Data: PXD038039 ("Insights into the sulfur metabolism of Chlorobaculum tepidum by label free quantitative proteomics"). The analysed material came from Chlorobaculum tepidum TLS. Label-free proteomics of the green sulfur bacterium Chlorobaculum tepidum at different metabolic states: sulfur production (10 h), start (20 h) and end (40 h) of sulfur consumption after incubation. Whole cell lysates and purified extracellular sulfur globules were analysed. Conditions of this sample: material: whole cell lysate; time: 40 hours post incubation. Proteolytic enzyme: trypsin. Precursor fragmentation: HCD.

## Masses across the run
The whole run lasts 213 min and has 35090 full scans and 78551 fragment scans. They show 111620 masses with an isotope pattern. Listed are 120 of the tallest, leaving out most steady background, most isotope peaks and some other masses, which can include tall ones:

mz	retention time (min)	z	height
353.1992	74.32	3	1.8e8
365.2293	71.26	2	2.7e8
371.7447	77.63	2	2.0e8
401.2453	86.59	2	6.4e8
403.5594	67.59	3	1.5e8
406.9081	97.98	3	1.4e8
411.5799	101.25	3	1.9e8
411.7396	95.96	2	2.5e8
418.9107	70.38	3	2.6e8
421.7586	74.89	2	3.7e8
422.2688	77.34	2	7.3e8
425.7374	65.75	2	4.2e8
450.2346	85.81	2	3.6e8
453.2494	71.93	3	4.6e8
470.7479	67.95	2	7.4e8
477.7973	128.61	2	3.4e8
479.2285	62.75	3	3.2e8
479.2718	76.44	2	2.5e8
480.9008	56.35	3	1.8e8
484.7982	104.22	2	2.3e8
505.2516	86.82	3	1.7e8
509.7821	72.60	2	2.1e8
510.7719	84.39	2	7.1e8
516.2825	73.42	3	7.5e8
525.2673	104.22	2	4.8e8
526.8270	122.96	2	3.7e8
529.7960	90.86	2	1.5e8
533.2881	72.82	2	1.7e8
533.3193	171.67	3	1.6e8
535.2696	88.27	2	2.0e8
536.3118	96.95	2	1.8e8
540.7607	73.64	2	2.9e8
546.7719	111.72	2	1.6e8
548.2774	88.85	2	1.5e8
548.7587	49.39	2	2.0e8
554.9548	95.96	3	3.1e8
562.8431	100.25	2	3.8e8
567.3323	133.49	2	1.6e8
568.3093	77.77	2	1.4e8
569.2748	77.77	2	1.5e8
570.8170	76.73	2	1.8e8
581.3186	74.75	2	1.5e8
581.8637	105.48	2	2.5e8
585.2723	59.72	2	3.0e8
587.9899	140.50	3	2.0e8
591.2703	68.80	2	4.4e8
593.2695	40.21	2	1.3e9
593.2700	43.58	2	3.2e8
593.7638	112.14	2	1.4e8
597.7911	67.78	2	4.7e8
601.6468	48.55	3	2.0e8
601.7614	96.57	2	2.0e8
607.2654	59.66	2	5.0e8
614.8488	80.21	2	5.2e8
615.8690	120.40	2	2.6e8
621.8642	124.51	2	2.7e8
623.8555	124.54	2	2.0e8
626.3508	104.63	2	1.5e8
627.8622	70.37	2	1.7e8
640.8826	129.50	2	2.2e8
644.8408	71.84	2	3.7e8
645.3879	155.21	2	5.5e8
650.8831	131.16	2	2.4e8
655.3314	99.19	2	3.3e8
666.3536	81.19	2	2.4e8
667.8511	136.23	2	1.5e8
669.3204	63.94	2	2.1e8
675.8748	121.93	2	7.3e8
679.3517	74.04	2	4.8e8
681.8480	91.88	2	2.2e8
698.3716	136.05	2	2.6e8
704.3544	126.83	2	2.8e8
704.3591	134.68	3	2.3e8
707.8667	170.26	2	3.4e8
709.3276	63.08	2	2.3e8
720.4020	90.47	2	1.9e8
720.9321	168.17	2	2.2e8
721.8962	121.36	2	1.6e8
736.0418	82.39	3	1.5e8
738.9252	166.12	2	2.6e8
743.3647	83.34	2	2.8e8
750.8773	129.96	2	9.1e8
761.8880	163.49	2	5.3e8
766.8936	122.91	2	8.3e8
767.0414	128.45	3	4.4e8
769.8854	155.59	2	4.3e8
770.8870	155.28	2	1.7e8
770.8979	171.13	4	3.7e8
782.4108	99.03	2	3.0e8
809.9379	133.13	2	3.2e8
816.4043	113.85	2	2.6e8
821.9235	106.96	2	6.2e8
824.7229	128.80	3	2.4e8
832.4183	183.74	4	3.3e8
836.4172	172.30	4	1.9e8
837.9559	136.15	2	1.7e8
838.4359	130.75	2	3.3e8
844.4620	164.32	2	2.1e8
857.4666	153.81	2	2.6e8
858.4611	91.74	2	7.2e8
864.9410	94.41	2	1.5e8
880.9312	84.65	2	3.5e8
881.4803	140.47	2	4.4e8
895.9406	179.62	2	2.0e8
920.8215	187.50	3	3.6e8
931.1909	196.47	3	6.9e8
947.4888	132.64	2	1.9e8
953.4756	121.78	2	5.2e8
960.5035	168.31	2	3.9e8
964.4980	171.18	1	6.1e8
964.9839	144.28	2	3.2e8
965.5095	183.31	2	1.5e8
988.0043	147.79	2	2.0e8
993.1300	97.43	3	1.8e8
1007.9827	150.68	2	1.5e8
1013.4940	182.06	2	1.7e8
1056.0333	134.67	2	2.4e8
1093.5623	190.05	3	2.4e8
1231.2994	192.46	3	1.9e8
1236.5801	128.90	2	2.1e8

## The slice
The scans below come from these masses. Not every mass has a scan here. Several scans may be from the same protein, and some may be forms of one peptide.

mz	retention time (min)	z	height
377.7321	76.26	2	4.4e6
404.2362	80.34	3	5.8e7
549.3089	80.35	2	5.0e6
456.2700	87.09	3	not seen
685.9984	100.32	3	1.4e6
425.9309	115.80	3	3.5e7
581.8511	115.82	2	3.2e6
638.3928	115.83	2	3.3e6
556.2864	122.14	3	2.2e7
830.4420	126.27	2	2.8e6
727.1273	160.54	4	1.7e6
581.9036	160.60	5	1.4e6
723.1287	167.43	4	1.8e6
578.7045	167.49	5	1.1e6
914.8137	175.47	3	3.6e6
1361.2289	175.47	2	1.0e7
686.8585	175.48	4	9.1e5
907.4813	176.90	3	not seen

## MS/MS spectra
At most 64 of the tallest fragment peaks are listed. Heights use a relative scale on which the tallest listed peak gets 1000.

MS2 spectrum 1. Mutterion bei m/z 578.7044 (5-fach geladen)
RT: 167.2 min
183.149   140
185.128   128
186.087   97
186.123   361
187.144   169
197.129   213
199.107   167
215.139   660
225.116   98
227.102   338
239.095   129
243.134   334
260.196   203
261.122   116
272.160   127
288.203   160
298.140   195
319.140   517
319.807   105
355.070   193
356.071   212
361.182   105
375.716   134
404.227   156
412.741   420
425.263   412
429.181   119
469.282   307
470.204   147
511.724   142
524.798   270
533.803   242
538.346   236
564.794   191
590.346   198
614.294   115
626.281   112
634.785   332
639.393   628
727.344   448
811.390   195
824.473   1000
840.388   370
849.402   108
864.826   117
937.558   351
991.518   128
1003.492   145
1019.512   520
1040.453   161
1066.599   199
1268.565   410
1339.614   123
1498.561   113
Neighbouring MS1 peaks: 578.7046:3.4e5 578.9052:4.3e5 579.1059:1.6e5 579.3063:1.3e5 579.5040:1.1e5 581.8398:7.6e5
Proposed sequence: GKPEAMPEHFTIDVSALELGQTLHIR 90%
Protein: Large ribosomal subunit protein bL25 (rplY, Q8KCQ1)
Peaks accounted for:
y2: 288.203
y3: 425.263
y4: 538.346
y5: 639.393
y7: 824.473
y7++: 412.741
y8: 937.558
y8++: 469.282
y9: 1066.599
y9++: 533.803
y10++: 590.346
b2: 186.123
b6: 614.294
b8: 840.388
b13++: 727.344
y6-NH3++: 375.716
y7-NH3++: 404.227
y9-H2O++: 524.798
b15-H2O++: 811.390
AL internal: 185.128
GQ internal: 186.087
TI-CO internal: 187.144
TI-H2O internal: 197.129
PE-CO internal: 199.107
TI internal: 215.139
PE internal: 227.102
LE internal: 243.134
SAL internal: 272.160
PEA internal: 298.140
PEAM internal: 429.181

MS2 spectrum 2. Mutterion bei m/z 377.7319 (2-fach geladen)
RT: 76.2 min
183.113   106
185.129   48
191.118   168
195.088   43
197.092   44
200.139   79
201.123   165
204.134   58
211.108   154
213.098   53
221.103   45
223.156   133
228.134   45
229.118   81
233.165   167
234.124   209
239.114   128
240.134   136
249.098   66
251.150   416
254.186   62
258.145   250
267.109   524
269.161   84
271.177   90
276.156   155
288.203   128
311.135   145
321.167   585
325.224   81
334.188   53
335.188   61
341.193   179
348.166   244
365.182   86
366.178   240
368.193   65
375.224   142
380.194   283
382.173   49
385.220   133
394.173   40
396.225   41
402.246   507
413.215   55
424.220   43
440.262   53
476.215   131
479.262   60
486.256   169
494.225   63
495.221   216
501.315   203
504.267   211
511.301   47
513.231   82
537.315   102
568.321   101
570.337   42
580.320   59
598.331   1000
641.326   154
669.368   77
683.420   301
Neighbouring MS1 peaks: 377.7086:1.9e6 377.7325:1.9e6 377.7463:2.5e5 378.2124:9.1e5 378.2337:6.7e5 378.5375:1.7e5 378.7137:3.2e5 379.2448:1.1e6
Proposed sequence: ALS[Dehydrated]VNLR 40%
Protein: Large ribosomal subunit protein bL25 (rplY, Q8KCQ1), if the peptide is right
Peaks accounted for:
y2: 288.203
y3: 402.246
y4: 501.315
y5: 570.337
y6: 683.420
b2: 185.129
y2-NH3: 271.177
y3-NH3: 385.220

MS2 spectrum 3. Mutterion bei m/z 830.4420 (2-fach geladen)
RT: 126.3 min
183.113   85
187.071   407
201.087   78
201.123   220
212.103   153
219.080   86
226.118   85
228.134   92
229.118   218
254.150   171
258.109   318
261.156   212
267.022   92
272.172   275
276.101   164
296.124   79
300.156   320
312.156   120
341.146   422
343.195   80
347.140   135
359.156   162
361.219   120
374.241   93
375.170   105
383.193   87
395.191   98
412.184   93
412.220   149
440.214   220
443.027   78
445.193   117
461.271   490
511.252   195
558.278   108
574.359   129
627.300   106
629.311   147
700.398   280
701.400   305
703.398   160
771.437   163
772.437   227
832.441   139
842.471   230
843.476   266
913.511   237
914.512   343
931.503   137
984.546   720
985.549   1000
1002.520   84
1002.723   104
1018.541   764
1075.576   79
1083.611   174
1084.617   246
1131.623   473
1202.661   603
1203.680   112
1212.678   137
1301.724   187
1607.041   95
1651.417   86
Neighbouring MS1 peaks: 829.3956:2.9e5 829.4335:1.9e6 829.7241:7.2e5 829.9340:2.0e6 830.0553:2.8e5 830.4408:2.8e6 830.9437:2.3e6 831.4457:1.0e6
Proposed sequence: GEATVAISVEEISLNK 99%
Protein: Large ribosomal subunit protein bL25 (rplY, Q8KCQ1)
Peaks accounted for:
y2: 261.156
y3: 374.241
y4: 461.271
y5: 574.359
y6: 703.398
y7: 832.441
y8: 931.503
y9: 1018.541
y10: 1131.623
y11: 1202.661
y12: 1301.724
b2: 187.071
b3: 258.109
b4: 359.156
b4-H2O: 341.146
b5-H2O: 440.214
b6-H2O: 511.252
ATVA internal: 343.195
SVEE internal: 445.193
Likely also present: DLAM[Oxidation]QVAAAAPIEVSR (2+, m/z 829.43): b2 229.118, b3 300.156, y3 361.219, y6 700.398, y7 771.437, y8 842.471, y9 913.511, y10 984.546, y11 1083.611

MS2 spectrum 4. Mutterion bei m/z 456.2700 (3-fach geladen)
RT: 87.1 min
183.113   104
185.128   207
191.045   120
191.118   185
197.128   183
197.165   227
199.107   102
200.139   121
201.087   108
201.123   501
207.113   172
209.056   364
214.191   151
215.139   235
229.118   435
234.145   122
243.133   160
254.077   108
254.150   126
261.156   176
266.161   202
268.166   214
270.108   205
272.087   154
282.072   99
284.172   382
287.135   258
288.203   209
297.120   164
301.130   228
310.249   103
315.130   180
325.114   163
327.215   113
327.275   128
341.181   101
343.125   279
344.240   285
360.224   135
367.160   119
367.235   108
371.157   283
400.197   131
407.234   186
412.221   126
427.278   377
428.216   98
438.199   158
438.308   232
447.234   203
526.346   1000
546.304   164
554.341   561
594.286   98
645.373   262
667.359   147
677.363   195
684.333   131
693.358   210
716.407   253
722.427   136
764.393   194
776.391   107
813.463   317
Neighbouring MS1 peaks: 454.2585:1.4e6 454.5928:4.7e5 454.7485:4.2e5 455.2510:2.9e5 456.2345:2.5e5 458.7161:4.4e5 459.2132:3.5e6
Proposed sequence: RLGQVPAVVYHK 99%
Protein: Large ribosomal subunit protein bL25 (rplY, Q8KCQ1)
Peaks accounted for:
y2: 284.172
y3: 447.234
y4: 546.304
y5: 645.373
y6: 716.407
y7: 813.463
y7++: 407.234
b3: 327.215
b5: 554.341
b7: 722.427
y2-H2O: 266.161
a5: 526.346

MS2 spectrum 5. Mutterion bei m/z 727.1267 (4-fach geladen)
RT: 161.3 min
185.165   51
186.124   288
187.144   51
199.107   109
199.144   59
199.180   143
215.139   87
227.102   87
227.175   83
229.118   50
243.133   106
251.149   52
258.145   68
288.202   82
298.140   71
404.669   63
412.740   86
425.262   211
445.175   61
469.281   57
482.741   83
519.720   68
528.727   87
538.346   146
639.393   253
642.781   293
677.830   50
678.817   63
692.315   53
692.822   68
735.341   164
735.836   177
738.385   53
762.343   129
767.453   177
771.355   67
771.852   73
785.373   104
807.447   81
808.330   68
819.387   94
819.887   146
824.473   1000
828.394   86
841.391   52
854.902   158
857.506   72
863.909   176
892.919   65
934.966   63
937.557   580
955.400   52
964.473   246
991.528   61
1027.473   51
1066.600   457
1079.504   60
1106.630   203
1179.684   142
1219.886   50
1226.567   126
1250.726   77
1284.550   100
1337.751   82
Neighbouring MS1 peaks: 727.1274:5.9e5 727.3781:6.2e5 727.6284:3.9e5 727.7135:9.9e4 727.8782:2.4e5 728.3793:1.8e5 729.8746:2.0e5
Relative to scan 1, this peptide measures about 15.99 Da heavier. The peaks in common include scan 1's y3, y4, y5, y7, y7++, y8, y8++ and y9. Moved by the same mass, divided by the ion's charge: that scan's b13++ to 735.341.
Proposed sequence: GKPEAM[Oxidation]PEHFTIDVSALELGQTLHIR 99%
Protein: Large ribosomal subunit protein bL25 (rplY, Q8KCQ1)
Peaks accounted for:
y2: 288.202
y3: 425.262
y4: 538.346
y5: 639.393
y6: 767.453
y7: 824.473
y7++: 412.740
y8: 937.557
y8++: 469.281
y9: 1066.600
y10: 1179.684
y11: 1250.726
y12: 1337.751
b2: 186.124
b12++: 677.830
b13++: 735.341
b15++: 828.394
b16++: 863.909
y7-NH3: 807.447
b15-H2O++: 819.387
b16-H2O++: 854.902
TI-CO internal: 187.144
PE-CO internal: 199.107
TI internal: 215.139
PE internal: 227.102
ID internal: 229.118
LE internal: 243.133
LH internal: 251.149
VSA internal: 258.145
PEA internal: 298.140
PEAM[Oxidation] internal: 445.175
b13++ isotope: 735.836
b15-H2O++ isotope: 819.887

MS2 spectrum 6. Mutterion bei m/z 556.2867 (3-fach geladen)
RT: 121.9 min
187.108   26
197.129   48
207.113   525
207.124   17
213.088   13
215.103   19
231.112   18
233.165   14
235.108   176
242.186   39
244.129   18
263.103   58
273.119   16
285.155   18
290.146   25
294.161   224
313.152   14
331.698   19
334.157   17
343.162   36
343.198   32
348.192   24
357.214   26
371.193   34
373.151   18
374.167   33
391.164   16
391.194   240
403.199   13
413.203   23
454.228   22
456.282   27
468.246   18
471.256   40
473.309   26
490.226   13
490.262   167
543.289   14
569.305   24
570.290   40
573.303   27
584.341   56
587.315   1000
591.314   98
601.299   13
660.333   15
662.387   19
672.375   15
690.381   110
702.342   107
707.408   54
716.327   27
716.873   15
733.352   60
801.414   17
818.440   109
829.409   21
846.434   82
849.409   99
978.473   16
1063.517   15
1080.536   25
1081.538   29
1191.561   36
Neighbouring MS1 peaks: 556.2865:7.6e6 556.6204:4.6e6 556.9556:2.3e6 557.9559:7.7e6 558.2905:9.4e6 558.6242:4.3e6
Proposed sequence: SFIKDVQFDPVTDR 99%
Protein: Large ribosomal subunit protein bL25 (rplY, Q8KCQ1)
Peaks accounted for:
y2: 290.146
y3: 391.194
y4: 490.262
y5: 587.315
y5++: 294.161
y6: 702.342
y7: 849.409
y10: 1191.561
y11++: 660.333
y12++: 716.873
b2: 235.108
b3: 348.192
b5: 591.314
b6: 690.381
b7: 818.440
b9: 1080.536
y2-NH3: 273.119
y3-NH3: 374.167
y5-H2O: 569.305
y5-NH3: 570.290
y5-H2O++: 285.155
y6-NH3++: 343.162
b5-H2O: 573.303
b6-H2O: 672.375
b7-NH3: 801.414
b9-NH3: 1063.517
a2: 207.113
a6: 662.387
DV-CO internal: 187.108
PV internal: 197.129
DP internal: 213.088
DV internal: 215.103
IK internal: 242.186
KD internal: 244.129
FD internal: 263.103
KDV internal: 343.198
IKD internal: 357.214
QFD internal: 391.164
DPVT internal: 413.203
IKDV internal: 456.282
KDVQ internal: 471.256
b9 isotope: 1081.538

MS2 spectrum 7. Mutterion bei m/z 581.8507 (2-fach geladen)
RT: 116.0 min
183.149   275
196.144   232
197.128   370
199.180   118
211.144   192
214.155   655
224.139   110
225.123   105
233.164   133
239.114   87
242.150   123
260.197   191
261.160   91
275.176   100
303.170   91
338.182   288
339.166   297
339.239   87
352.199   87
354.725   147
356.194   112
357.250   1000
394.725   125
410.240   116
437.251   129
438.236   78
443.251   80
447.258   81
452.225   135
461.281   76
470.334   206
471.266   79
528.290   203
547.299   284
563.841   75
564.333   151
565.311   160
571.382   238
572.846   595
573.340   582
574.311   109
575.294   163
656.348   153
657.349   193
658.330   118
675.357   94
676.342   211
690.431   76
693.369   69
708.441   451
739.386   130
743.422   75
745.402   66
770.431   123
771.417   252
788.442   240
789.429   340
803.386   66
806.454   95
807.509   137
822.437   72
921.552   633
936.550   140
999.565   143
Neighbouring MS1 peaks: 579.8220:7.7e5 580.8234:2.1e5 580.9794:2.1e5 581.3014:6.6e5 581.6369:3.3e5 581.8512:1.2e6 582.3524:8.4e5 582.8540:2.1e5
Proposed sequence: QINVHTLPLK 99%
Protein: Large ribosomal subunit protein bL25 (rplY, Q8KCQ1)
Peaks accounted for:
y2: 260.197
y3: 357.250
y4: 470.334
y5: 571.382
y6: 708.441
y6++: 354.725
y7: 807.509
y8: 921.552
y8++: 461.281
b2: 242.150
b3: 356.194
b6: 693.369
b7: 806.454
y3-H2O: 339.239
y6-H2O: 690.431
b2-H2O: 224.139
b2-NH3: 225.123
b3-H2O: 338.182
b3-NH3: 339.166
b4-H2O: 437.251
b4-NH3: 438.236
b5-H2O: 574.311
b5-NH3: 575.294
b6-H2O: 675.357
b6-NH3: 676.342
b7-H2O: 788.442
b7-NH3: 789.429
b7-H2O++: 394.725
b8-H2O++: 443.251
b9-NH3: 999.565
a2: 214.155
p-H2O++: 572.846
p-NH3++: 573.340
LP-CO internal: 183.149
LP internal: 211.144
HT internal: 239.114
HTL internal: 352.199
NVHT internal: 452.225

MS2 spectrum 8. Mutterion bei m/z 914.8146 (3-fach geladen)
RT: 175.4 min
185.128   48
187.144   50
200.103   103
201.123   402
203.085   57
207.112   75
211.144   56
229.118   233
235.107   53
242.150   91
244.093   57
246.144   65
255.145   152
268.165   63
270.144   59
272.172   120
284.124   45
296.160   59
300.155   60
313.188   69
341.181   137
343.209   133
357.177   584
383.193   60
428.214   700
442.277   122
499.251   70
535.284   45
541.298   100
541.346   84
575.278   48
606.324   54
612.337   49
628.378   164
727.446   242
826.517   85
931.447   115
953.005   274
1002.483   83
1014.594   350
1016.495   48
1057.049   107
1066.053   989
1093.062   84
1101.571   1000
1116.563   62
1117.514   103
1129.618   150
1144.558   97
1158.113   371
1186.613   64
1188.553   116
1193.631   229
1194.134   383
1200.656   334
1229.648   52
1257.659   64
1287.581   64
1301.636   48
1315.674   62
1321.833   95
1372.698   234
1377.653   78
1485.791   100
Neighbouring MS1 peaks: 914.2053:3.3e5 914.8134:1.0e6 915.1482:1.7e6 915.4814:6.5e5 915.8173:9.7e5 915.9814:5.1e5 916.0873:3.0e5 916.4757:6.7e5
Proposed sequence: DLQAIAPEGVQILGDADTSVVSVVAPR, carrying a sodium ion in place of a proton (+21.982 Da) at an undetermined site 90%
Protein: Large ribosomal subunit protein bL25 (rplY, Q8KCQ1)
Peaks accounted for:
y2: 272.172
y3: 343.209
y4: 442.277
y5: 541.346
y6: 628.378
y7: 727.446
y8: 826.517
y10: 1014.594
y11: 1129.618
y12: 1200.656
y13: 1315.674
y14: 1372.698
y15: 1485.791
y21++: 1066.053
y22++: 1101.571
y23++: 1158.113
y24++: 1193.631
b2: 229.118
b3: 357.177
b4: 428.214
b5: 541.298
b6: 612.337
b10: 1016.495
b11: 1144.558
y2-NH3: 255.145
y21-H2O++: 1057.049
y22-NH3++: 1093.062
a2: 201.123
a11: 1116.563
AI internal: 185.128
QA internal: 200.103
LQ internal: 242.150
GDA internal: 244.093
VAP internal: 268.165
LQA internal: 313.188
y24++ isotope: 1194.134

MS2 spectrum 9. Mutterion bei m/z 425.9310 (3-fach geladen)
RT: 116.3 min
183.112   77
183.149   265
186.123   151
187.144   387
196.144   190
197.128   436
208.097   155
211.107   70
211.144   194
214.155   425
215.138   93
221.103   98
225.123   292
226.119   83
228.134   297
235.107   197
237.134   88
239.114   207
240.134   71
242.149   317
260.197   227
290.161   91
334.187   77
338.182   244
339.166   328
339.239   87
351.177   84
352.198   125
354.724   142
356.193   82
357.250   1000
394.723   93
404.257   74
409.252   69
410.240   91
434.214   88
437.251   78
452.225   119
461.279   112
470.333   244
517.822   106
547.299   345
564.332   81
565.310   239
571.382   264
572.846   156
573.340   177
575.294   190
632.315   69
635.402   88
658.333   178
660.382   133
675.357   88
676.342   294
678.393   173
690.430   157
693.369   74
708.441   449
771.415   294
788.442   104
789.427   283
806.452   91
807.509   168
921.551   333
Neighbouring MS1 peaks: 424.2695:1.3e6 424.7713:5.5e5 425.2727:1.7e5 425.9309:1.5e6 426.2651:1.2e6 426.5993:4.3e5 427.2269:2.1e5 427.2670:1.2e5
Against scan 7, this peptide measures about 113.08 Da heavier. The two peak together, so the shorter may have broken off the longer in the ion source. Recurring here: scan 7's y3, y4, y5, y6, y6++, y7, y8 and y8++. Moved by the same mass: that scan's b6 to 806.452 (b7 here).
Proposed sequence: IQINVHTLPLK 99%
Protein: Large ribosomal subunit protein bL25 (rplY, Q8KCQ1)
Peaks accounted for:
y2: 260.197
y3: 357.250
y4: 470.333
y5: 571.382
y6: 708.441
y6++: 354.724
y7: 807.509
y7++: 404.257
y8: 921.551
y8++: 461.279
y9++: 517.822
b2: 242.149
b7: 806.452
y3-H2O: 339.239
y6-H2O: 690.430
y10-H2O++: 572.846
y10-NH3++: 573.340
b2-NH3: 225.123
b7-H2O: 788.442
b7-NH3: 789.427
b7-H2O++: 394.723
a2: 214.155
LP-CO internal: 183.149
TL-CO internal: 187.144
TL-H2O internal: 197.128
LP internal: 211.144
TL internal: 215.138
HT-H2O internal: 221.103
IN internal: 228.134
VH internal: 237.134
HT internal: 239.114
HTL-H2O internal: 334.187
VHT internal: 338.182
NVH internal: 351.177
HTL internal: 352.198
QIN internal: 356.193
NVHT internal: 452.225

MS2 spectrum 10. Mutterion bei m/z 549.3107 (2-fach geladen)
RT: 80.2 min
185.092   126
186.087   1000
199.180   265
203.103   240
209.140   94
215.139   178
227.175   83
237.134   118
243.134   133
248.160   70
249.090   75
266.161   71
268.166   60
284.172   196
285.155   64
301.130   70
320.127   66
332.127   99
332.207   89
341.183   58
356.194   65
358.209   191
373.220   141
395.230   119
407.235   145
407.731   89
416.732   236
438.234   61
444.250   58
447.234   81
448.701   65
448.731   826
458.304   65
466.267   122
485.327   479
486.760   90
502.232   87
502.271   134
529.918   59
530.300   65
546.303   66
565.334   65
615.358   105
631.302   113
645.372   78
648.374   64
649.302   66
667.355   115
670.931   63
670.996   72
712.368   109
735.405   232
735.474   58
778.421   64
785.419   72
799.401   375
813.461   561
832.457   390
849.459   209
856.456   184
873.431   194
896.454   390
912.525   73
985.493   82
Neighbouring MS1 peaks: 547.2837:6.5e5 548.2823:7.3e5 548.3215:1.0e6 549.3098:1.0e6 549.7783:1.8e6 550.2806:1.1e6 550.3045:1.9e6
Compared with scan 4, the neutral mass is about 269.18 Da lighter. The peaks in common include that scan's y2, y3, y4, y5, y7 and y7++. Shifted by that mass: that scan's b5 to 285.155 (b3 here).
Proposed sequence: GQVPAVVYHK 99%
Protein: Large ribosomal subunit protein bL25 (rplY, Q8KCQ1)
Peaks accounted for:
y2: 284.172
y3: 447.234
y4: 546.303
y5: 645.372
y7: 813.461
y7++: 407.235
y8: 912.525
b2: 186.087
b3: 285.155
y2-H2O: 266.161
VPA internal: 268.166
PAVVY internal: 530.300
PAVVYH internal: 667.355

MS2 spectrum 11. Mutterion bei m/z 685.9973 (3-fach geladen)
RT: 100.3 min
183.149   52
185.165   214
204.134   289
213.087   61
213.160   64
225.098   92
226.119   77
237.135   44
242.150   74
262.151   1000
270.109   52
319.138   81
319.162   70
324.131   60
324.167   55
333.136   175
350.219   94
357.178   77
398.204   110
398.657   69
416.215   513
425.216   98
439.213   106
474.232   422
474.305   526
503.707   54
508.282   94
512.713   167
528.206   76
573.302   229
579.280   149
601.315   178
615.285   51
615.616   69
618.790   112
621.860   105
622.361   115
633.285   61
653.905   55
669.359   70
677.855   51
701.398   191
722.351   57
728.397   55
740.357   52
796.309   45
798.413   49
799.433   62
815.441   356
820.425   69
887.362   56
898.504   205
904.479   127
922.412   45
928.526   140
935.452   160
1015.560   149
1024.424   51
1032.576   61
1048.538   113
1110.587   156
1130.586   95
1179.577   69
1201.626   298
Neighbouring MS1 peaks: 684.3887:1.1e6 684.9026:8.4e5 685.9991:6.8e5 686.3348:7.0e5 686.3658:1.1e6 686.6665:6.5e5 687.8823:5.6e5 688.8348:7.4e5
Proposed sequence: LVHSSESHMIDLQYPDGK 99%
Protein: Large ribosomal subunit protein bL25 (rplY, Q8KCQ1)
Peaks accounted for:
y2: 204.134
y3: 319.162
y4: 416.215
y5: 579.280
y7: 820.425
y8: 935.452
y9: 1048.538
y10: 1179.577
y16++: 922.412
y16+++: 615.285
b2: 213.160
b3: 350.219
b7: 740.357
b8++: 439.213
b11++: 618.790
y4-H2O: 398.204
b7-H2O: 722.351
a2: 185.165
PDG internal: 270.109
VHS internal: 324.167
DLQ internal: 357.178
y16+++ isotope: 615.616

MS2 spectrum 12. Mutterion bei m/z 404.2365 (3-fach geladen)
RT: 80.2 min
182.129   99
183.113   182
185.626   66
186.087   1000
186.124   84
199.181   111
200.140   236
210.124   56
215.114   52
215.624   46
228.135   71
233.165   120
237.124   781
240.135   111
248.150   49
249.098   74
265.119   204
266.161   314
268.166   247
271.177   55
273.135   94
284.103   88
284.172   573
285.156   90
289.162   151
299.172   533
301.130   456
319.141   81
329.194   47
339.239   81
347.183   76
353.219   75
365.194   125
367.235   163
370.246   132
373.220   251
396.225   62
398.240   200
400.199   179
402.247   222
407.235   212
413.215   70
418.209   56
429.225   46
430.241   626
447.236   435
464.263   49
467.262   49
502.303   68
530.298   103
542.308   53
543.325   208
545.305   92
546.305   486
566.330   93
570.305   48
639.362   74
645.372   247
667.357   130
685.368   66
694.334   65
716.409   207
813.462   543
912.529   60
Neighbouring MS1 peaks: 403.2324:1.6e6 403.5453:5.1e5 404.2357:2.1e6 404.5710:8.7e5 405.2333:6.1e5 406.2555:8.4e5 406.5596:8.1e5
Against scan 10, this peptide measures about 113.08 Da heavier. The two peak together, so the shorter may have broken off the longer in the ion source. The peaks in common include that scan's y2, y3, y4, y5, y7, y7++ and y8. Shifted by that mass: scan 10's b2 to 299.172 (b3 here), b3 to 398.240 (b4 here).
Proposed sequence: LGQVPAVVYHK 99%
Protein: Large ribosomal subunit protein bL25 (rplY, Q8KCQ1)
Peaks accounted for:
y2: 284.172
y3: 447.236
y4: 546.305
y5: 645.372
y6: 716.409
y7: 813.462
y7++: 407.235
y8: 912.529
b3: 299.172
b4: 398.240
b6: 566.330
y2-H2O: 266.161
y3-H2O: 429.225
a3: 271.177
a4: 370.246
VPA internal: 268.166
GQV internal: 285.156
VPAV internal: 367.235
QVPA internal: 396.225
VYH internal: 400.199
PAVVY internal: 530.298
PAVVYH internal: 667.357

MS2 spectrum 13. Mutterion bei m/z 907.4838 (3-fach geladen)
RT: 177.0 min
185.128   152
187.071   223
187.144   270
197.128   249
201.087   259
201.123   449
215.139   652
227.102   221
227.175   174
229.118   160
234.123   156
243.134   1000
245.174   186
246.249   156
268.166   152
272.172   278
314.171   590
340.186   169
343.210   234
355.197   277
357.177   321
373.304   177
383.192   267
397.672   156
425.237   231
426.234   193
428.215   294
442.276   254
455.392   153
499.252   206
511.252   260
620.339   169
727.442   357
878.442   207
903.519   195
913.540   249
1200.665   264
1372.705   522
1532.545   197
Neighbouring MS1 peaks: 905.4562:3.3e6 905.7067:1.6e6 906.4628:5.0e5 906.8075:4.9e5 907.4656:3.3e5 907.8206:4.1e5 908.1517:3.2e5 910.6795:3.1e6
Compared with scan 8, the neutral mass is about 21.99 Da lighter. Recurring here: that scan's b3, b4, y2, y3, y4, y7, y12 and y14.
Proposed sequence: DLQAIAPEGVQILGDADTSVVSVVAPR 90%
Protein: Large ribosomal subunit protein bL25 (rplY, Q8KCQ1)
Peaks accounted for:
y2: 272.172
y3: 343.210
y4: 442.276
y7: 727.442
y9: 913.540
y12: 1200.665
y14: 1372.705
b2: 229.118
b3: 357.177
b4: 428.215
a2: 201.123
VAP internal: 268.166
PEGV internal: 383.192
PEGVQ internal: 511.252

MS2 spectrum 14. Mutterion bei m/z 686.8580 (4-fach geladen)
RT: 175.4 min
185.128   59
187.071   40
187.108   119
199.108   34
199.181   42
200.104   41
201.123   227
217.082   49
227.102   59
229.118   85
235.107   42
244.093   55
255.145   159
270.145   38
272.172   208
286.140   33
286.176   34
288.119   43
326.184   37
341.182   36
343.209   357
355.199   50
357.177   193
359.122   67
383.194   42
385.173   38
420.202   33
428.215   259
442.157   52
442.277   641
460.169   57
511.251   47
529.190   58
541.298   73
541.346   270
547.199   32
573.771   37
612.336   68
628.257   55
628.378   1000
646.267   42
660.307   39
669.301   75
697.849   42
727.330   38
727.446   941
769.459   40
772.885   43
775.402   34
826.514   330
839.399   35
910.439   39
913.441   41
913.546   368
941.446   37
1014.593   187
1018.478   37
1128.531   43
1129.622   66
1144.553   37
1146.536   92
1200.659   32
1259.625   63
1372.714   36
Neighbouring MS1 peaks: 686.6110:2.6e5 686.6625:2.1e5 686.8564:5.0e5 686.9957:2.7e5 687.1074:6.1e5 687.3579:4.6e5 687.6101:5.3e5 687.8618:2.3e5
Against scan 13, the neutral mass is about 23.97 Da heavier. Shared peaks include that scan's b3, b4, y2, y3, y4, y7, y9 and y12.
Proposed sequence: DLQAIAPEGVQILGDADTSVVSVVAPR, carrying an aluminium ion in place of three protons (+23.958 Da) at an undetermined site 90%
Protein: Large ribosomal subunit protein bL25 (rplY, Q8KCQ1)
Peaks accounted for:
y2: 272.172
y3: 343.209
y4: 442.277
y5: 541.346
y6: 628.378
y7: 727.446
y8: 826.514
y9: 913.546
y10: 1014.593
y11: 1129.622
y12: 1200.659
b2: 229.118
b3: 357.177
b4: 428.215
b5: 541.298
b6: 612.336
b10: 1018.478
b11: 1146.536
b12: 1259.625
b13: 1372.714
y2-NH3: 255.145
y3-NH3: 326.184
b11-H2O: 1128.531
a2: 201.123
AI internal: 185.128
DA internal: 187.071
SV internal: 187.108
QA internal: 200.104
DT internal: 217.082
GDA internal: 244.093
LGD internal: 286.140
SVV internal: 286.176
ADT internal: 288.119
GDAD internal: 359.122

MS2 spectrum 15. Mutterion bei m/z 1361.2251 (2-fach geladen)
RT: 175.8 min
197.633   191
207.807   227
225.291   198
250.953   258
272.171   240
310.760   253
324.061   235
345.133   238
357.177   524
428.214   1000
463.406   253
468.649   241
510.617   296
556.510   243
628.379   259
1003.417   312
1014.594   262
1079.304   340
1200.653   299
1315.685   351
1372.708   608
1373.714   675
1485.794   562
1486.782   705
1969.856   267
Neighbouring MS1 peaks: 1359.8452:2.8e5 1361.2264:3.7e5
Proposed sequence: DLQAIAPEGVQILGDADTSVVSVVAPR at M+1 90%
Protein: Large ribosomal subunit protein bL25 (rplY, Q8KCQ1)
Peaks accounted for:
y2: 272.171
y6: 628.379
y10: 1014.594
y12: 1200.653
y13: 1315.685
y14: 1372.708
y15: 1485.794
b3: 357.177
b4: 428.214
y14 isotope: 1373.714

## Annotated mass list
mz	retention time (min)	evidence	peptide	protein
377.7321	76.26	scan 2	ALS[Dehydrated]VNLR (only a guess)	rplY, if the peptide is right
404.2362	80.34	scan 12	LGQVPAVVYHK	rplY
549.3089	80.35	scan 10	GQVPAVVYHK	rplY
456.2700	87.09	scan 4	RLGQVPAVVYHK	rplY
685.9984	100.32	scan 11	LVHSSESHMIDLQYPDGK	rplY
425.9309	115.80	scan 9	IQINVHTLPLK	rplY
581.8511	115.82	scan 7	QINVHTLPLK	rplY
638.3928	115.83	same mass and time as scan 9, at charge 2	IQINVHTLPLK	rplY
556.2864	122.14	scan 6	SFIKDVQFDPVTDR	rplY
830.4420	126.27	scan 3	GEATVAISVEEISLNK	rplY
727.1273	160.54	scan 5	GKPEAM[Oxidation]PEHFTIDVSALELGQTLHIR	rplY
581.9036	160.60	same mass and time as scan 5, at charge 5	GKPEAM[Oxidation]PEHFTIDVSALELGQTLHIR	rplY
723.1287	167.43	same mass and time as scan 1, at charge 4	GKPEAMPEHFTIDVSALELGQTLHIR	rplY
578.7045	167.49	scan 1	GKPEAMPEHFTIDVSALELGQTLHIR	rplY
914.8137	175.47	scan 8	DLQAIAPEGVQILGDADTSVVSVVAPR with a sodium ion in place of a proton (+21.982 Da) (unlocalised)	rplY
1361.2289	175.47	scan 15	DLQAIAPEGVQILGDADTSVVSVVAPR at M+1	rplY
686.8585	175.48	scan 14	DLQAIAPEGVQILGDADTSVVSVVAPR with an aluminium ion in place of three protons (+23.958 Da) (unlocalised)	rplY
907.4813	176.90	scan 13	DLQAIAPEGVQILGDADTSVVSVVAPR	rplY

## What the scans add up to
- Scans 1, 3, 4, 5, 6, 7, 8, 9, 10, 11, 12, 13, 14 and 15: 10 peptides of Large ribosomal subunit protein bL25 (rplY, Q8KCQ1). These scans cover residues 23-68, 72-85 and 122-185 of its 199 residues. Scan 2 may belong here too.